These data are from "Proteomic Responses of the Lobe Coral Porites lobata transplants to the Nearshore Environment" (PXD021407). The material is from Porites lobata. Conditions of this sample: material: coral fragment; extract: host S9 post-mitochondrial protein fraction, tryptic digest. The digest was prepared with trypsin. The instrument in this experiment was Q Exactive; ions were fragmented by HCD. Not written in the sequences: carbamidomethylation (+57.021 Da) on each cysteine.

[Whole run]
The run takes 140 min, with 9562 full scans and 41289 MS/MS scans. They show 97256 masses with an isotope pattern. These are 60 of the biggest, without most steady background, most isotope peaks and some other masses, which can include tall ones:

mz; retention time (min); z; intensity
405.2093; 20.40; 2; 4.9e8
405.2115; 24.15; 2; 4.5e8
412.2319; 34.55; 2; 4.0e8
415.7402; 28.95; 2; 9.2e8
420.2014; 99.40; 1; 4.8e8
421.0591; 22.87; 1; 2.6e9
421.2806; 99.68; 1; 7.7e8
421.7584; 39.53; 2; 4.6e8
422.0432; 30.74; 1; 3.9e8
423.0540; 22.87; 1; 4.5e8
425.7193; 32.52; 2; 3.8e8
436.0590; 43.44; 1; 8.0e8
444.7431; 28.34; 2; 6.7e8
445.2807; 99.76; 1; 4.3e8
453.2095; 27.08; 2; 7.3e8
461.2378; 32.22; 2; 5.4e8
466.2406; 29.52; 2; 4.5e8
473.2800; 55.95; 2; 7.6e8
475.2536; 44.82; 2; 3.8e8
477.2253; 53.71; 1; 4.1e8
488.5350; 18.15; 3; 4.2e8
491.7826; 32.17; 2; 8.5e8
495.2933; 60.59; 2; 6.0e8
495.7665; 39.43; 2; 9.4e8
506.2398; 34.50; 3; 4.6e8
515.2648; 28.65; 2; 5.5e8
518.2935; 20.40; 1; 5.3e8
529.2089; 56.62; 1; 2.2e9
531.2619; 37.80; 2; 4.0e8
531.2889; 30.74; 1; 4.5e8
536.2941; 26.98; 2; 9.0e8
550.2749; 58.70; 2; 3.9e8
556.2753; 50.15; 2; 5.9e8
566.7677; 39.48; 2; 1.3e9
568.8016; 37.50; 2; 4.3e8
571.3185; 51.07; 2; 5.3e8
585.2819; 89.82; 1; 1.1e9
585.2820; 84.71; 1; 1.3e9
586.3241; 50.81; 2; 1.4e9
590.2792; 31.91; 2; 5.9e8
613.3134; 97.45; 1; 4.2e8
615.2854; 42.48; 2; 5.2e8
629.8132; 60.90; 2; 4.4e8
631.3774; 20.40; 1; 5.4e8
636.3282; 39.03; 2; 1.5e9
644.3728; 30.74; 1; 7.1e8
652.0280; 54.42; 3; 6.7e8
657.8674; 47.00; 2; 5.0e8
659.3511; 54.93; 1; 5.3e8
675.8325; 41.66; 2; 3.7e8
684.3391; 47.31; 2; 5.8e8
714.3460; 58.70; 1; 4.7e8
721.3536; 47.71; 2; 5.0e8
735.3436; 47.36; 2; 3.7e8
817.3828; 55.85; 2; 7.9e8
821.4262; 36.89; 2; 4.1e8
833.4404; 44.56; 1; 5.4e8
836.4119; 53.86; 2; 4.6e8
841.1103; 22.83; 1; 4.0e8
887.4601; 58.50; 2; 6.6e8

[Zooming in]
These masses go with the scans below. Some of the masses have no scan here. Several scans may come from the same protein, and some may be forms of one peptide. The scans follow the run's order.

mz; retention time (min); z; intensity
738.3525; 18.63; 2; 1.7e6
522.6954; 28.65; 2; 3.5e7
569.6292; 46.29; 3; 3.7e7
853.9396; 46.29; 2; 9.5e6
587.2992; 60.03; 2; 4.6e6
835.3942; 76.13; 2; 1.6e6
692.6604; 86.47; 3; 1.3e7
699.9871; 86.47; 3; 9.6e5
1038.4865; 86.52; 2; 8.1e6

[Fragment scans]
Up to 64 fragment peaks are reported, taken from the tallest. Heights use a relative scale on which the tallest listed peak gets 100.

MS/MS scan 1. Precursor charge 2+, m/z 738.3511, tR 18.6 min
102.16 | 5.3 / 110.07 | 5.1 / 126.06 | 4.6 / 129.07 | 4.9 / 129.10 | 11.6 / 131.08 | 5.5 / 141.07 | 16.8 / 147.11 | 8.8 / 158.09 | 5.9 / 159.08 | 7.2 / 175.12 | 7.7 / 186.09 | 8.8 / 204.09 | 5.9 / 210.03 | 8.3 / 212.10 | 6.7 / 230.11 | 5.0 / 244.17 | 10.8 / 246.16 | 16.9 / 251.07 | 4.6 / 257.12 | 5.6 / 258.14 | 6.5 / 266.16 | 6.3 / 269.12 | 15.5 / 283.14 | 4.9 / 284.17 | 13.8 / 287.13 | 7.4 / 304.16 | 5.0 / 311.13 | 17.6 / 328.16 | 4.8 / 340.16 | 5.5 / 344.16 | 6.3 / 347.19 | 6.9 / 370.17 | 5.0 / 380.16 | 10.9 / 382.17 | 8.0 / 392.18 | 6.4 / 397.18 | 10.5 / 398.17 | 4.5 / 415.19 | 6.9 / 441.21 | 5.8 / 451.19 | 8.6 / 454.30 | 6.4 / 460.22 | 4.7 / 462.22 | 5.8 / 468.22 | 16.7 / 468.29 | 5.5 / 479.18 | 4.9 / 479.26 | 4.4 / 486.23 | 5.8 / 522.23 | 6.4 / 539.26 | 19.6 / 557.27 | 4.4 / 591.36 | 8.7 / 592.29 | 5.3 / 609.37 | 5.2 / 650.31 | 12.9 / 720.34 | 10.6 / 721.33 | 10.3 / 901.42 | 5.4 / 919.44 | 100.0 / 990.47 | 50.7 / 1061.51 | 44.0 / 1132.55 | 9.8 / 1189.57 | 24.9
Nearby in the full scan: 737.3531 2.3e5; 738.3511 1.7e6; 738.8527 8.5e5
Peak labels:
147.11 → y1
244.17 → y2
592.29 → y6
721.33 → y7
919.44 → y9
460.22 → y9++
990.47 → y10
1061.51 → y11
1132.55 → y12
1189.57 → y13
159.08 → b2
287.13 → b3
344.16 → b4
415.19 → b5
486.23 → b6
557.27 → b7
129.10 → y1-H2O
901.42 → y9-H2O
650.31 → y14-H2O++
141.07 → b2-H2O
269.12 → b3-H2O
397.18 → b5-H2O
398.17 → b5-NH3
468.22 → b6-H2O
539.26 → b7-H2O
131.08 → a2
129.07 → int GA
158.09 → int QG-CO
186.09 → int QG
212.10 → int TQ-H2O
230.11 → int TQ
257.12 → int QGA
328.16 → int QGAA
Sequences that fit:
- GTQGAAAPTESSSSPK [99%]
Protein: Signal recognition particle subunit SRP72 (PLOB_00002999, A0ABN8N6Q0)

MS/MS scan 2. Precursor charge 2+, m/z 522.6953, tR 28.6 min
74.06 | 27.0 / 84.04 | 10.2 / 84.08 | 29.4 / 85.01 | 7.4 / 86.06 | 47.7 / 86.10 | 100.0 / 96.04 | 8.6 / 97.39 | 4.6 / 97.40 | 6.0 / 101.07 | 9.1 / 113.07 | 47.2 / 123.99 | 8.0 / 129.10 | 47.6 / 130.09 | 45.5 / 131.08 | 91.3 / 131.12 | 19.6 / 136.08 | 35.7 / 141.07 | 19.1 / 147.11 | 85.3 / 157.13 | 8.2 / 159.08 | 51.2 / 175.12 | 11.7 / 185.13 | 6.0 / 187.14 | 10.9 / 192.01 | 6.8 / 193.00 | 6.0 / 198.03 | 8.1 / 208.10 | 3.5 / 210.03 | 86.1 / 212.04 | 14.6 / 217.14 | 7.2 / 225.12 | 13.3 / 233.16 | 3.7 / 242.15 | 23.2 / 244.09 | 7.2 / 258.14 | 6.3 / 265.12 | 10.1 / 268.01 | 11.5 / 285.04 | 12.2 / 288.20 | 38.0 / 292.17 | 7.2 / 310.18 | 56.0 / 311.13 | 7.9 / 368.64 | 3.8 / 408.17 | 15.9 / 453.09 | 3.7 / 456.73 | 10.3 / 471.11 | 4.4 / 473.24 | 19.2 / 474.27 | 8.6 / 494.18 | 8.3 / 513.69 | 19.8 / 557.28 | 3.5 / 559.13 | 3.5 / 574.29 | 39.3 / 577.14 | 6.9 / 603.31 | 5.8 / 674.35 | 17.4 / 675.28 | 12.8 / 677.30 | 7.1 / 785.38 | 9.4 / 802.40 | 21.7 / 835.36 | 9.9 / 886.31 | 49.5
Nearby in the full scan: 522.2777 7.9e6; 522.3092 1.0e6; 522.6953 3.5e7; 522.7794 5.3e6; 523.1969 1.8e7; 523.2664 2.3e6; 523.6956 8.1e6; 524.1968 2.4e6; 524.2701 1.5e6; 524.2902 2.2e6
Peak labels: nothing assigned
Sequences that fit: no reliable match

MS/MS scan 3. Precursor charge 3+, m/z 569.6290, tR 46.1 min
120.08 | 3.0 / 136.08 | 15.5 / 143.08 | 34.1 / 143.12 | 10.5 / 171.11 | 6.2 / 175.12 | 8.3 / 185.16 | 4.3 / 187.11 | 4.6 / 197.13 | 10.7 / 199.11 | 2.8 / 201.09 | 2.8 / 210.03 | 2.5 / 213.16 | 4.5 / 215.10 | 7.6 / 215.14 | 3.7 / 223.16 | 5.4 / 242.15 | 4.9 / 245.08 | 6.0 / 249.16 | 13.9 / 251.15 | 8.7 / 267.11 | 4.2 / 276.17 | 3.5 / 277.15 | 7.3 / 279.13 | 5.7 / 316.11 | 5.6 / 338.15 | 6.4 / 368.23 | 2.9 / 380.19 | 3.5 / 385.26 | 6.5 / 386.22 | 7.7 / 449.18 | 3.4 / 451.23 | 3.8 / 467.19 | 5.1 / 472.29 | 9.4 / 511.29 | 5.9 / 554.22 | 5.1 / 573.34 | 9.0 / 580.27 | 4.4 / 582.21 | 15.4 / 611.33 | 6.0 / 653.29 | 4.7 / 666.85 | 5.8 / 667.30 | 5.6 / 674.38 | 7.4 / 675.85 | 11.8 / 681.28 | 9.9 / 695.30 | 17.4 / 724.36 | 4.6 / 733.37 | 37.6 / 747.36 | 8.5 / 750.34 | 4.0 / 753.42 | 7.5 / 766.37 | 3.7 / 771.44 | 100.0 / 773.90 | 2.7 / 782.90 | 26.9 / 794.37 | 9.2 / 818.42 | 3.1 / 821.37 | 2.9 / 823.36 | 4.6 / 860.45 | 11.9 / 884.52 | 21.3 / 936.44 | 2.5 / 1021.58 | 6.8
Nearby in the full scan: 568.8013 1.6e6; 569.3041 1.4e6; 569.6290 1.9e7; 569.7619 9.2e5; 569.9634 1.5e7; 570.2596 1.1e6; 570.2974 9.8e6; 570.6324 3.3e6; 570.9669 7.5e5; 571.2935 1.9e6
Peak labels:
175.12 → y1
385.26 → y3
472.29 → y4
573.34 → y5
674.38 → y6
771.44 → y7
386.22 → y7++
884.52 → y8
1021.58 → y9
511.29 → y9++
611.33 → y11++
675.85 → y12++
733.37 → y13++
782.90 → y14++
818.42 → y15++
143.08 → b2
242.15 → b3
823.36 → b8
936.44 → b9
368.23 → y3-NH3
753.42 → y7-H2O
666.85 → y12-H2O++
724.36 → y13-H2O++
773.90 → y14-H2O++
143.12 → int AV-CO
171.11 → int AV
187.11 → int VD-CO
199.11 → int PT
201.09 → int EA
215.10 → int VD
223.16 → int HL-CO
245.08 → int DE
251.15 → int HL
267.11 → int EH
316.11 → int DEA
338.15 → int AEH
380.19 → int EHL
451.23 → int AEHL
467.19 → int EAEH
Sequences that fit:
- AAVDEAEHLPTTSPIR [99%]
Protein: 14-3-3 domain-containing protein (PLOB_00047454, A0ABN8PS27)

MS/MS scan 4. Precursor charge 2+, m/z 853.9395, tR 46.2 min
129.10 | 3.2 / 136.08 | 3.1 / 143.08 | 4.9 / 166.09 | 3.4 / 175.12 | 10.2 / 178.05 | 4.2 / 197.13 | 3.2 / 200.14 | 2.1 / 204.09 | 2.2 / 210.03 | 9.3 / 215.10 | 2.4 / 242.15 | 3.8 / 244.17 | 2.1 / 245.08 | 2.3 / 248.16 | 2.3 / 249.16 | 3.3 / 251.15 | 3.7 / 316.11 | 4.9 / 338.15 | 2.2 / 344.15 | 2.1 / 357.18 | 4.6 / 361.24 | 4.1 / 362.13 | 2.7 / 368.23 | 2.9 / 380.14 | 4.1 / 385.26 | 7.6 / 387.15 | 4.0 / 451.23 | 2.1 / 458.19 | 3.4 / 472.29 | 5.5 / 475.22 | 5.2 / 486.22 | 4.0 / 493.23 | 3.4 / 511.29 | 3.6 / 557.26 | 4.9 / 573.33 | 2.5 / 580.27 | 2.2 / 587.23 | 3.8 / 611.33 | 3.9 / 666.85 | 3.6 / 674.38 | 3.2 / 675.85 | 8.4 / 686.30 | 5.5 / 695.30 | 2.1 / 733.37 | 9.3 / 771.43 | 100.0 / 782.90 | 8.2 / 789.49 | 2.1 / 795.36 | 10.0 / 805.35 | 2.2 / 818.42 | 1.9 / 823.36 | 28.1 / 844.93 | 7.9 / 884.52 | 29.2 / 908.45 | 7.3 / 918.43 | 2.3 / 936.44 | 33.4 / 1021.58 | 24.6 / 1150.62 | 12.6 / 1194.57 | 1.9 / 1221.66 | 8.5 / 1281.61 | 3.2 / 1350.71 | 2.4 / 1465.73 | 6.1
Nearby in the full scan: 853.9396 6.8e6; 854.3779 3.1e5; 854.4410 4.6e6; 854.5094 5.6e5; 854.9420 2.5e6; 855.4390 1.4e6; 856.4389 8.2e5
The same neutral mass as scan 3, at another charge and at about the same time. Recurring here: that scan's y8, y9, y9++, y11++, y12++, y13++, y14++ and y15++.
Peak labels:
175.12 → y1
385.26 → y3
472.29 → y4
573.33 → y5
674.38 → y6
771.43 → y7
884.52 → y8
1021.58 → y9
511.29 → y9++
1150.62 → y10
1221.66 → y11
611.33 → y11++
1350.71 → y12
675.85 → y12++
1465.73 → y13
733.37 → y13++
782.90 → y14++
818.42 → y15++
143.08 → b2
242.15 → b3
357.18 → b4
486.22 → b5
557.26 → b6
686.30 → b7
823.36 → b8
936.44 → b9
368.23 → y3-NH3
666.85 → y12-H2O++
805.35 → b8-H2O
918.43 → b9-H2O
795.36 → a8
908.45 → a9
844.93 → parent-H2O++
215.10 → int VD
245.08 → int DE
251.15 → int HL
316.11 → int DEA
338.15 → int AEH
344.15 → int VDE
451.23 → int AEHL
Sequences that fit:
- AAVDEAEHLPTTSPIR [99%]
Protein: 14-3-3 domain-containing protein (PLOB_00047454, A0ABN8PS27)

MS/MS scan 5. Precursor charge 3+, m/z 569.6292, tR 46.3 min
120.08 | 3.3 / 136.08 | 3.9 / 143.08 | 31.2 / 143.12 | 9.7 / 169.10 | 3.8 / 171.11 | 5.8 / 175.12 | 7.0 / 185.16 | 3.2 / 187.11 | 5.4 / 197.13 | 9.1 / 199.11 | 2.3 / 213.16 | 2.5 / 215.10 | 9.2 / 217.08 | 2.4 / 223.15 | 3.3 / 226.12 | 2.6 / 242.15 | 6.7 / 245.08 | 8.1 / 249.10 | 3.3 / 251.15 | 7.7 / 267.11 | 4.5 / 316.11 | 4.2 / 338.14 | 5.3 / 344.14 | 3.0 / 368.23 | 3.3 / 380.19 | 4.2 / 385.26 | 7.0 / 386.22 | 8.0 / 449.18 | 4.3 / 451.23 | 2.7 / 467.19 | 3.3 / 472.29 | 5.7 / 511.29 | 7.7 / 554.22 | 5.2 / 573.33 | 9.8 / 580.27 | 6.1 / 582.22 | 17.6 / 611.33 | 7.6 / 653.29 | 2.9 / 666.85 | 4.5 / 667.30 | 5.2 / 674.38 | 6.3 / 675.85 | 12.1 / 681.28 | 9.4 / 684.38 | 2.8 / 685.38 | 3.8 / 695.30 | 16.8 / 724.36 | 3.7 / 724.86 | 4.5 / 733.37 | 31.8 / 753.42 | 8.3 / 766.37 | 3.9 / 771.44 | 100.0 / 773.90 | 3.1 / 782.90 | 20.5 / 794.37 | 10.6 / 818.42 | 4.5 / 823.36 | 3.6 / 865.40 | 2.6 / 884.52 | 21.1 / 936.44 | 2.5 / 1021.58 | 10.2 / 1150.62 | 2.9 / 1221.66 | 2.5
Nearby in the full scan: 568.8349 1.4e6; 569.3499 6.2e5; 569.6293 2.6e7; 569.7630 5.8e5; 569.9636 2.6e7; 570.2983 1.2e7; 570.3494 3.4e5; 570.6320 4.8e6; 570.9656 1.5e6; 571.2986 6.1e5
Same precursor as scan 3 and at about the same time. Shared peaks include that scan's y8, y9, y9++, y11++, y12++, y13++, y14++ and y15++.
Peak labels:
175.12 → y1
385.26 → y3
472.29 → y4
573.33 → y5
674.38 → y6
771.44 → y7
386.22 → y7++
884.52 → y8
1021.58 → y9
511.29 → y9++
1150.62 → y10
1221.66 → y11
611.33 → y11++
675.85 → y12++
733.37 → y13++
782.90 → y14++
818.42 → y15++
143.08 → b2
242.15 → b3
823.36 → b8
936.44 → b9
368.23 → y3-NH3
753.42 → y7-H2O
666.85 → y12-H2O++
724.36 → y13-H2O++
773.90 → y14-H2O++
143.12 → int AV-CO
171.11 → int AV
187.11 → int VD-CO
199.11 → int PT
215.10 → int VD
217.08 → int DE-CO
223.15 → int HL-CO
245.08 → int DE
249.10 → int EH-H2O
251.15 → int HL
267.11 → int EH
316.11 → int DEA
338.14 → int AEH
344.14 → int VDE
380.19 → int EHL
451.23 → int AEHL
467.19 → int EAEH
724.86 → y13-H2O++ isotope
Sequences that fit:
- AAVDEAEHLPTTSPIR [99%]
Protein: 14-3-3 domain-containing protein (PLOB_00047454, A0ABN8PS27)

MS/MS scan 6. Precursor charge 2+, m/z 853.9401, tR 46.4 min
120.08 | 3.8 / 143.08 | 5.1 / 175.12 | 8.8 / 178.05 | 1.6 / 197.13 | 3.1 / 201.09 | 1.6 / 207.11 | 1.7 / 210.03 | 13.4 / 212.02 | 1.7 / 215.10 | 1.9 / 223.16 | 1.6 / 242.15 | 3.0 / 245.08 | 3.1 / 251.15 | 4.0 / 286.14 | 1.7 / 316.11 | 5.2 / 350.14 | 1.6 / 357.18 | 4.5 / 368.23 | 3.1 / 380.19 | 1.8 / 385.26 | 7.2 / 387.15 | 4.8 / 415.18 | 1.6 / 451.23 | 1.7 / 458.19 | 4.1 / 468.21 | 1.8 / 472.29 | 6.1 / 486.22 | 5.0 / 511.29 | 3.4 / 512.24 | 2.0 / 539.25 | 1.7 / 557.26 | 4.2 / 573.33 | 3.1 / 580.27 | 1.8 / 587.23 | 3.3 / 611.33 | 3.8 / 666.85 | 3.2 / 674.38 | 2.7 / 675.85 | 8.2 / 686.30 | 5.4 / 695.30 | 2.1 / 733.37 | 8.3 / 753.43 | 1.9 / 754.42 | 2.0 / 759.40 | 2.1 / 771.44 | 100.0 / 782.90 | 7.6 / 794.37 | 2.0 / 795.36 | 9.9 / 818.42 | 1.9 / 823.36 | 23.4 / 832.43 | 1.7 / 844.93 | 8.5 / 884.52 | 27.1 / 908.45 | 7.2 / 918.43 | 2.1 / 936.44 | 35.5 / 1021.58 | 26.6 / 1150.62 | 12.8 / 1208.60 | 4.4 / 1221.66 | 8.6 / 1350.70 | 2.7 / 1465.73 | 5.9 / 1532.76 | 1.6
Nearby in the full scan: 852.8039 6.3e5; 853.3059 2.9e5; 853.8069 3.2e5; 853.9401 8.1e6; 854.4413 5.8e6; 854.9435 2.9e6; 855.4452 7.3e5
Same neutral mass as scan 5, in a different charge state and at about the same time. Shared peaks include that scan's y9++, y10, y11, y11++, y12++, y13++, y14++ and y15++.
Peak labels:
175.12 → y1
385.26 → y3
472.29 → y4
573.33 → y5
674.38 → y6
771.44 → y7
884.52 → y8
1021.58 → y9
511.29 → y9++
1150.62 → y10
1221.66 → y11
611.33 → y11++
1350.70 → y12
675.85 → y12++
1465.73 → y13
733.37 → y13++
782.90 → y14++
818.42 → y15++
143.08 → b2
242.15 → b3
357.18 → b4
486.22 → b5
557.26 → b6
686.30 → b7
823.36 → b8
936.44 → b9
1532.76 → b15
368.23 → y3-NH3
753.43 → y7-H2O
754.42 → y7-NH3
666.85 → y12-H2O++
468.21 → b5-H2O
539.25 → b6-H2O
918.43 → b9-H2O
795.36 → a8
908.45 → a9
844.93 → parent-H2O++
201.09 → int EA
215.10 → int VD
223.16 → int HL-CO
245.08 → int DE
251.15 → int HL
286.14 → int AVD
316.11 → int DEA
380.19 → int EHL
415.18 → int AVDE
451.23 → int AEHL
Sequences that fit:
- AAVDEAEHLPTTSPIR [99%]
Protein: 14-3-3 domain-containing protein (PLOB_00047454, A0ABN8PS27)

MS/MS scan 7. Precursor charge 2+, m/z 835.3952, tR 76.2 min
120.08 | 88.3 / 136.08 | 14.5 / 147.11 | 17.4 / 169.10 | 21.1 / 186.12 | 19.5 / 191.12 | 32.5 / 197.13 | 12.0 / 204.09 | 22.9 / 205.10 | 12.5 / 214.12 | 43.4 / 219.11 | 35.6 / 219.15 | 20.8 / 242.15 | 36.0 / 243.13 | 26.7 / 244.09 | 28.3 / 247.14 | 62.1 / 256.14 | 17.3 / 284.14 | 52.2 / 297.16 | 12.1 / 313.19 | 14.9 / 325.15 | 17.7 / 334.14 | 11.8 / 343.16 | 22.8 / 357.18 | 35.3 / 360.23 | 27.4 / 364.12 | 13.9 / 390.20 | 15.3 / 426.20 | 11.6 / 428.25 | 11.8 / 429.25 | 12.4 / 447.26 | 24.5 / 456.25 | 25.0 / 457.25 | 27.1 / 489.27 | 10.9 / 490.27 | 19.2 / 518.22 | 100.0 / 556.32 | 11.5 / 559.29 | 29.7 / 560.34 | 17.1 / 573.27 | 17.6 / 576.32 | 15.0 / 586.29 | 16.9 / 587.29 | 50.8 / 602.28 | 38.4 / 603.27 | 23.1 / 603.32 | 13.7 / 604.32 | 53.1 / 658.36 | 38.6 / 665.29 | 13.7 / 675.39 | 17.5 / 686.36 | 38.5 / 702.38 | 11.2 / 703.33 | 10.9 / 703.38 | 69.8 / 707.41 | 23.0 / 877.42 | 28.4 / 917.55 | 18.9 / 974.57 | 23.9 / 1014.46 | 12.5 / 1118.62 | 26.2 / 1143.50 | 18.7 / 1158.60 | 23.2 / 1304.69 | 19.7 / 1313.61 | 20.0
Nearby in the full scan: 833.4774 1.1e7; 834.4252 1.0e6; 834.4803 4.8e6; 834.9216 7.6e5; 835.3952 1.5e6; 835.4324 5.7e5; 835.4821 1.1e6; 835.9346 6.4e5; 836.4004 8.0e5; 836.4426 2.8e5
Peak labels: nothing assigned
Sequences that fit: unassigned
Part of the spectrum fits: AFFGEGSGPIFLSNVK, 2+, precursor 835.43. Ions: y1 147.11, b2 219.11, y4 447.26, y5 560.34, y6 707.41, y8 917.55, y9 974.57, y11 1118.62, y13 1304.69

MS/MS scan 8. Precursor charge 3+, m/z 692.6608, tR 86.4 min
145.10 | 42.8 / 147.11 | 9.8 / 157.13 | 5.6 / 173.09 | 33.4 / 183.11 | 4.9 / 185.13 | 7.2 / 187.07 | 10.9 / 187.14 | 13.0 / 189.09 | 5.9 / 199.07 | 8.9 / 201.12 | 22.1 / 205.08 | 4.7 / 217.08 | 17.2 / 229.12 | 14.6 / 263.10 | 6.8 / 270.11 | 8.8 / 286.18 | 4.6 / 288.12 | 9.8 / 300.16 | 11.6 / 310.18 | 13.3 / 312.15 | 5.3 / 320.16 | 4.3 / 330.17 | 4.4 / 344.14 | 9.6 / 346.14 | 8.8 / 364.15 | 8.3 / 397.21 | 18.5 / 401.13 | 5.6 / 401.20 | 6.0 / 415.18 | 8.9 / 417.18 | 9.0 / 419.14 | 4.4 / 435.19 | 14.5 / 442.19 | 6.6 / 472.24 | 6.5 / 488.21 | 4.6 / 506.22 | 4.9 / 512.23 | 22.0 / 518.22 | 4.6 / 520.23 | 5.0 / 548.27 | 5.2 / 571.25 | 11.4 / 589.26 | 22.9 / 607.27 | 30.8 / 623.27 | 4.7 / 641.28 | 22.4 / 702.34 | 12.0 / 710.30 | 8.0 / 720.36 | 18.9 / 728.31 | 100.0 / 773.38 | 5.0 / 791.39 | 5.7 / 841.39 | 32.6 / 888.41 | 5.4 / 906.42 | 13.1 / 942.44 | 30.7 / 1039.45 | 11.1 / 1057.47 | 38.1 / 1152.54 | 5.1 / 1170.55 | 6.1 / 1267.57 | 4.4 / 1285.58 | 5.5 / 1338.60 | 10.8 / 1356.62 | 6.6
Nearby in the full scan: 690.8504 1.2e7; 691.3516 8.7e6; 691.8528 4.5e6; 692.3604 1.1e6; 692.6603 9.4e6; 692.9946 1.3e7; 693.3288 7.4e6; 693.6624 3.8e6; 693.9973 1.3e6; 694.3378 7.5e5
Peak labels:
147.11 → y1
310.18 → y2
397.21 → y3
512.23 → y4
641.28 → y5
728.31 → y6
841.39 → y7
942.44 → y8
1057.47 → y9
1170.55 → y10
1285.58 → y11
1356.62 → y12
173.09 → b2
320.16 → b3
435.19 → b4
607.27 → b6
720.36 → b7
791.39 → b8
906.42 → b9
623.27 → y5-H2O
710.30 → y6-H2O
1039.45 → y9-H2O
520.23 → y9-H2O++
1152.54 → y10-H2O
1267.57 → y11-H2O
1338.60 → y12-H2O
417.18 → b4-H2O
518.22 → b5-H2O
589.26 → b6-H2O
702.34 → b7-H2O
773.38 → b8-H2O
888.41 → b9-H2O
145.10 → a2
157.13 → int AI-CO
183.11 → int LS-H2O
185.13 → int AI
187.07 → int AD
189.09 → int DT-CO
199.07 → int DT-H2O
201.12 → int LS
217.08 → int DT
229.12 → int DL
263.10 → int FD
270.11 → int DTA-H2O
286.18 → int TAI
288.12 → int DTA
300.16 → int IAD
312.15 → int LDT-H2O
330.17 → int LDT
344.14 → int DLD
346.14 → int FDT-H2O
364.15 → int FDT
401.20 → int DTAI
415.18 → int ADLD
419.14 → int SEDS
Sequences that fit:
- TAFDTAIADLDTLSEDSYK [99%]
Protein: 14-3-3 domain-containing protein (PLOB_00047454, A0ABN8PS27)

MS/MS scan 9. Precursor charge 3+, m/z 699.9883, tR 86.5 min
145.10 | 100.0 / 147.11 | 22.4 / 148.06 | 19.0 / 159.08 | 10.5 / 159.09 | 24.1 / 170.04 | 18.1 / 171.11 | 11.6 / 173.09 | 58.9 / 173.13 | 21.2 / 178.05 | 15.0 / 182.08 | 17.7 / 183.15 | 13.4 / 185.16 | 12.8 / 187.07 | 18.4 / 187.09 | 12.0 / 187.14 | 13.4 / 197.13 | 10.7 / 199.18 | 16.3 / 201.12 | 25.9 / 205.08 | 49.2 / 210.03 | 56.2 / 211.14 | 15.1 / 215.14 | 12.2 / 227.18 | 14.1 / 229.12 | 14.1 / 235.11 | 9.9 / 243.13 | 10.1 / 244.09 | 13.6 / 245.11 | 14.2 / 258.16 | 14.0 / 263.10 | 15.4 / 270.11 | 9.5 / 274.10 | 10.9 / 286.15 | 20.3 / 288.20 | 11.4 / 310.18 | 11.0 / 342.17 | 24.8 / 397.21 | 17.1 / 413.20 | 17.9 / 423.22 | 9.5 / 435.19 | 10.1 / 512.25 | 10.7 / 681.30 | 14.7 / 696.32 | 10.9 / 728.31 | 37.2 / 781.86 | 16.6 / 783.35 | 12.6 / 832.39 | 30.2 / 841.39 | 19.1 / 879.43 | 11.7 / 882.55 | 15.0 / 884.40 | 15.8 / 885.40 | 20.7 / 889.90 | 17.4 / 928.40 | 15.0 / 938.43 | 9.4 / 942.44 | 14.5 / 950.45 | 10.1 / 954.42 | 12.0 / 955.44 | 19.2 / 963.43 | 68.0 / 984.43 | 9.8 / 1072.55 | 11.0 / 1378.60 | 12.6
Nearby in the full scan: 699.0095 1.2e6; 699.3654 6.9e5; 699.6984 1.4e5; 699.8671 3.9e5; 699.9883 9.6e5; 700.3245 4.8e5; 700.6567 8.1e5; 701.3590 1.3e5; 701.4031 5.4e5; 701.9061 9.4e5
Relative to scan 8, the neutral mass is about 21.98 Da heavier. Shared peaks include that scan's b2, b4, y1, y2, y3, y6, y7 and y8. Shifted by that mass: scan 8's b9 to 928.40, y12 to 1378.60.
Peak labels:
147.11 → y1
310.18 → y2
397.21 → y3
728.31 → y6
841.39 → y7
942.44 → y8
1378.60 → y12
781.86 → y14++
832.39 → y15++
889.90 → y16++
963.43 → y17++
173.09 → b2
435.19 → b4
928.40 → b9
954.42 → y17-H2O++
145.10 → a2
Sequences that fit:
- TAFDTAIADLDTLSEDSYK plus a sodium ion in place of a proton (+21.982 Da), site not determined [90%]
Protein: 14-3-3 domain-containing protein (PLOB_00047454, A0ABN8PS27)

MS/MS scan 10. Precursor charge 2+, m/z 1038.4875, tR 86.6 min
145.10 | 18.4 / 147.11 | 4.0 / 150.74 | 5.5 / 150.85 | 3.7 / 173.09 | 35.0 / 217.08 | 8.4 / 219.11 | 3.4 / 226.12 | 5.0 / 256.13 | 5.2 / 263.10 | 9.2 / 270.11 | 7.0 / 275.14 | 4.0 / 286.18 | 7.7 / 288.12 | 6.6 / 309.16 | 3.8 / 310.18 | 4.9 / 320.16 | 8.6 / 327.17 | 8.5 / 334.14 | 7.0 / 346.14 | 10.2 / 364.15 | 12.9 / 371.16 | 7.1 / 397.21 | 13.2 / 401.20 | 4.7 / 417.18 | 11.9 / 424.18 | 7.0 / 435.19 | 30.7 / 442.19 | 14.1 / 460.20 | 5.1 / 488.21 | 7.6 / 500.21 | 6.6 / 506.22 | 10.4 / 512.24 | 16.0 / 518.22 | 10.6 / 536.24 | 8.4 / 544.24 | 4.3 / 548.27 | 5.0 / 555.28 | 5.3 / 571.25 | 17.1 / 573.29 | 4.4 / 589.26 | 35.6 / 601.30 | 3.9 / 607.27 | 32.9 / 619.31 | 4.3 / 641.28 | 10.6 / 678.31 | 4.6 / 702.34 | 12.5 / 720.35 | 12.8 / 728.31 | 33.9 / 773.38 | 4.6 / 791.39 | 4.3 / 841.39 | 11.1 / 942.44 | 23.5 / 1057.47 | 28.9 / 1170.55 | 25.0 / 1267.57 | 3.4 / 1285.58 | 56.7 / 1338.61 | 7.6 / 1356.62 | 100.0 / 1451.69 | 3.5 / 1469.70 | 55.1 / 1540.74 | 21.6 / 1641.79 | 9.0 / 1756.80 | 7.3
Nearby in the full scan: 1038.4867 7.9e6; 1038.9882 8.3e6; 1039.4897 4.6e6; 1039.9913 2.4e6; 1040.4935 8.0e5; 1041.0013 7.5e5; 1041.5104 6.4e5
The same neutral mass as scan 8, in a different charge state and at about the same time. Recurring here: that scan's y5, y6, y7, y8, y9, y10, y11 and y12.
Peak labels:
147.11 → y1
310.18 → y2
397.21 → y3
512.24 → y4
641.28 → y5
728.31 → y6
841.39 → y7
942.44 → y8
1057.47 → y9
1170.55 → y10
1285.58 → y11
1356.62 → y12
1469.70 → y13
1540.74 → y14
1641.79 → y15
1756.80 → y16
173.09 → b2
320.16 → b3
435.19 → b4
536.24 → b5
607.27 → b6
720.35 → b7
791.39 → b8
1267.57 → y11-H2O
1338.61 → y12-H2O
1451.69 → y13-H2O
417.18 → b4-H2O
518.22 → b5-H2O
589.26 → b6-H2O
702.34 → b7-H2O
773.38 → b8-H2O
145.10 → a2
217.08 → int DT
219.11 → int AF
263.10 → int FD
270.11 → int DTA-H2O
286.18 → int TAI
288.12 → int DTA
334.14 → int AFD
346.14 → int FDT-H2O
364.15 → int FDT
401.20 → int DTAI
Sequences that fit:
- TAFDTAIADLDTLSEDSYK [99%]
Protein: 14-3-3 domain-containing protein (PLOB_00047454, A0ABN8PS27)

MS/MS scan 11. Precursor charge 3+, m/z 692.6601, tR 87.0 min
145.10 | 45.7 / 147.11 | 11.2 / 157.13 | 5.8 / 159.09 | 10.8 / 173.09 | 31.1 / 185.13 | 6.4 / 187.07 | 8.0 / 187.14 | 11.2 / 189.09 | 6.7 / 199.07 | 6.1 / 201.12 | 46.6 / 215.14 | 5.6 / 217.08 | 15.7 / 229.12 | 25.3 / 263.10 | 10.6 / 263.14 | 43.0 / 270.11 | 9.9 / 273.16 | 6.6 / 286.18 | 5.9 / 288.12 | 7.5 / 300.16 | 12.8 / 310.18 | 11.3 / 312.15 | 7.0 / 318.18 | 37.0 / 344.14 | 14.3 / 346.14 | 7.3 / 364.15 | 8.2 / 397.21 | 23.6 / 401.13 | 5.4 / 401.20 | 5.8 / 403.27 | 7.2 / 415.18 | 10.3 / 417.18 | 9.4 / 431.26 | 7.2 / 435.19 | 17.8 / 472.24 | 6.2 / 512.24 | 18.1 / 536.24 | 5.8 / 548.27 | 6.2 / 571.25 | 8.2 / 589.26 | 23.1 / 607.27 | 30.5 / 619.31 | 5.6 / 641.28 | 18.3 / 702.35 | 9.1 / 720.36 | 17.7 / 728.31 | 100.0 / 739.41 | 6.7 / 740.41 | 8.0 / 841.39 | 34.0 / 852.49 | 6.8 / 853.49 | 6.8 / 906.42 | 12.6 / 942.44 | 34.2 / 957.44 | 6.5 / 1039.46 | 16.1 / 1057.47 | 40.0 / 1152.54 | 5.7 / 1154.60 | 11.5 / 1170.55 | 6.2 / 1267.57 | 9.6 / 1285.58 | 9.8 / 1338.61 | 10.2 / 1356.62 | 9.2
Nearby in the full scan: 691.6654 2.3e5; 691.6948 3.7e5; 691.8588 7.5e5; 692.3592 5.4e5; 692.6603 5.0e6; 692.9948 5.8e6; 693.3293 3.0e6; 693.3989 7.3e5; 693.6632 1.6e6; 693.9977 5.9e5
The same neutral mass as scan 10, at another charge and at about the same time. The peaks in common include that scan's y5, y6, y7, y8, y9, y10, y11 and y12.
Peak labels:
147.11 → y1
310.18 → y2
397.21 → y3
512.24 → y4
641.28 → y5
728.31 → y6
841.39 → y7
942.44 → y8
1057.47 → y9
1170.55 → y10
1285.58 → y11
1356.62 → y12
173.09 → b2
435.19 → b4
536.24 → b5
607.27 → b6
720.36 → b7
906.42 → b9
1039.46 → y9-H2O
1152.54 → y10-H2O
1267.57 → y11-H2O
1338.61 → y12-H2O
417.18 → b4-H2O
589.26 → b6-H2O
702.35 → b7-H2O
145.10 → a2
157.13 → int AI-CO
185.13 → int AI
187.07 → int AD
187.14 → int TL-CO
189.09 → int DT-CO
199.07 → int DT-H2O
201.12 → int LS
215.14 → int TL
217.08 → int DT
229.12 → int DL
263.10 → int FD
270.11 → int DTA-H2O
286.18 → int TAI
288.12 → int DTA
300.16 → int IAD
344.14 → int DLD
346.14 → int FDT-H2O
364.15 → int FDT
401.20 → int DTAI
415.18 → int ADLD
Sequences that fit:
- TAFDTAIADLDTLSEDSYK [98%]
Protein: 14-3-3 domain-containing protein (PLOB_00047454, A0ABN8PS27)

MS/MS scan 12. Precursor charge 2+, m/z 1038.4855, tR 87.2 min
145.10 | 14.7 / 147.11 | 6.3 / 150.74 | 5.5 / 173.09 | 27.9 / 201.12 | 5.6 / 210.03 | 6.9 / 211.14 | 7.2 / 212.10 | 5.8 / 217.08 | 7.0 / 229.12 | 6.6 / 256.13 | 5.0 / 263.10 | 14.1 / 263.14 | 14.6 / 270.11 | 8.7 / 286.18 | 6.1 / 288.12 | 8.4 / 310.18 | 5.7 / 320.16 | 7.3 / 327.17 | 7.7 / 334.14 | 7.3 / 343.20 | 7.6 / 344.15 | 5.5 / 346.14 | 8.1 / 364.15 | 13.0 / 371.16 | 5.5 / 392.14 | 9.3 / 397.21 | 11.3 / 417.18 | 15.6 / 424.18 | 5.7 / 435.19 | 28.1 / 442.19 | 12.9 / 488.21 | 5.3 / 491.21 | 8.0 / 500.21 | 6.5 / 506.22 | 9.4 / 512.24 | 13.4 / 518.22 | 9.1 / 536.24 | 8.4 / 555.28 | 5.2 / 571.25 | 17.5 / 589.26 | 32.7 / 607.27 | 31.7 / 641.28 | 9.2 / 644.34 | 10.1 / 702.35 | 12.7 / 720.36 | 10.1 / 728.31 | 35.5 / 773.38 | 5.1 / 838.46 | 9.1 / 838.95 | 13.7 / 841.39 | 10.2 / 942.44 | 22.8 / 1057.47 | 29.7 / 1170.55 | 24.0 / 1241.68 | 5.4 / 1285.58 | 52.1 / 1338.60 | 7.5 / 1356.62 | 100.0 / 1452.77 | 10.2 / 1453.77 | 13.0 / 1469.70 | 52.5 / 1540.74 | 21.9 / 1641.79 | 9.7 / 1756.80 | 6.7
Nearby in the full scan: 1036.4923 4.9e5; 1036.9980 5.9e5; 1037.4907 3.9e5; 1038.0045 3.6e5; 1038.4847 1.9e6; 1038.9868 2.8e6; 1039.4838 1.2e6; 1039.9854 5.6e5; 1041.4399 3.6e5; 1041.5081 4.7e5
Same neutral mass as scan 11, at another charge and at about the same time. The peaks in common include that scan's y5, y6, y7, y8, y9, y10, y11 and y12.
Peak labels:
147.11 → y1
310.18 → y2
397.21 → y3
512.24 → y4
641.28 → y5
728.31 → y6
841.39 → y7
942.44 → y8
1057.47 → y9
1170.55 → y10
1285.58 → y11
1356.62 → y12
1469.70 → y13
1540.74 → y14
1641.79 → y15
1756.80 → y16
173.09 → b2
320.16 → b3
435.19 → b4
536.24 → b5
607.27 → b6
720.36 → b7
1338.60 → y12-H2O
417.18 → b4-H2O
518.22 → b5-H2O
589.26 → b6-H2O
702.35 → b7-H2O
773.38 → b8-H2O
145.10 → a2
201.12 → int LS
217.08 → int DT
229.12 → int DL
263.10 → int FD
270.11 → int DTA-H2O
286.18 → int TAI
288.12 → int DTA
334.14 → int AFD
344.15 → int DLD
346.14 → int FDT-H2O
364.15 → int FDT
Sequences that fit:
- TAFDTAIADLDTLSEDSYK [99%]
Protein: 14-3-3 domain-containing protein (PLOB_00047454, A0ABN8PS27)

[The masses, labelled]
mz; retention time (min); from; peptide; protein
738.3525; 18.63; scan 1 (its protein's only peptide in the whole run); GTQGAAAPTESSSSPK; Signal recognition particle subunit SRP72 (A0ABN8N6Q0) (rests on one peptide)
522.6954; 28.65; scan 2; unassigned; -
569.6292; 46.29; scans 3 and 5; AAVDEAEHLPTTSPIR; 14-3-3 domain-containing protein (A0ABN8PS27)
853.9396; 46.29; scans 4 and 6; AAVDEAEHLPTTSPIR; 14-3-3 domain-containing protein (A0ABN8PS27)
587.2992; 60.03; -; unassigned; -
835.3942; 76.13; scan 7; unassigned; -
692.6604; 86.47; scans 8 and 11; TAFDTAIADLDTLSEDSYK; 14-3-3 domain-containing protein (A0ABN8PS27)
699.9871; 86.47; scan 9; TAFDTAIADLDTLSEDSYK and a sodium ion in place of a proton (+21.982 Da), position not fixed by the fragments; 14-3-3 domain-containing protein (A0ABN8PS27)
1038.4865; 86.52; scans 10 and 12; TAFDTAIADLDTLSEDSYK; 14-3-3 domain-containing protein (A0ABN8PS27)

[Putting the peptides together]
- Scans 3, 4, 5, 6, 8, 9, 10, 11 and 12: 2 peptides of 14-3-3 domain-containing protein (PLOB_00047454, A0ABN8PS27). These scans cover residues 167-182 and 209-227 of its 252 residues.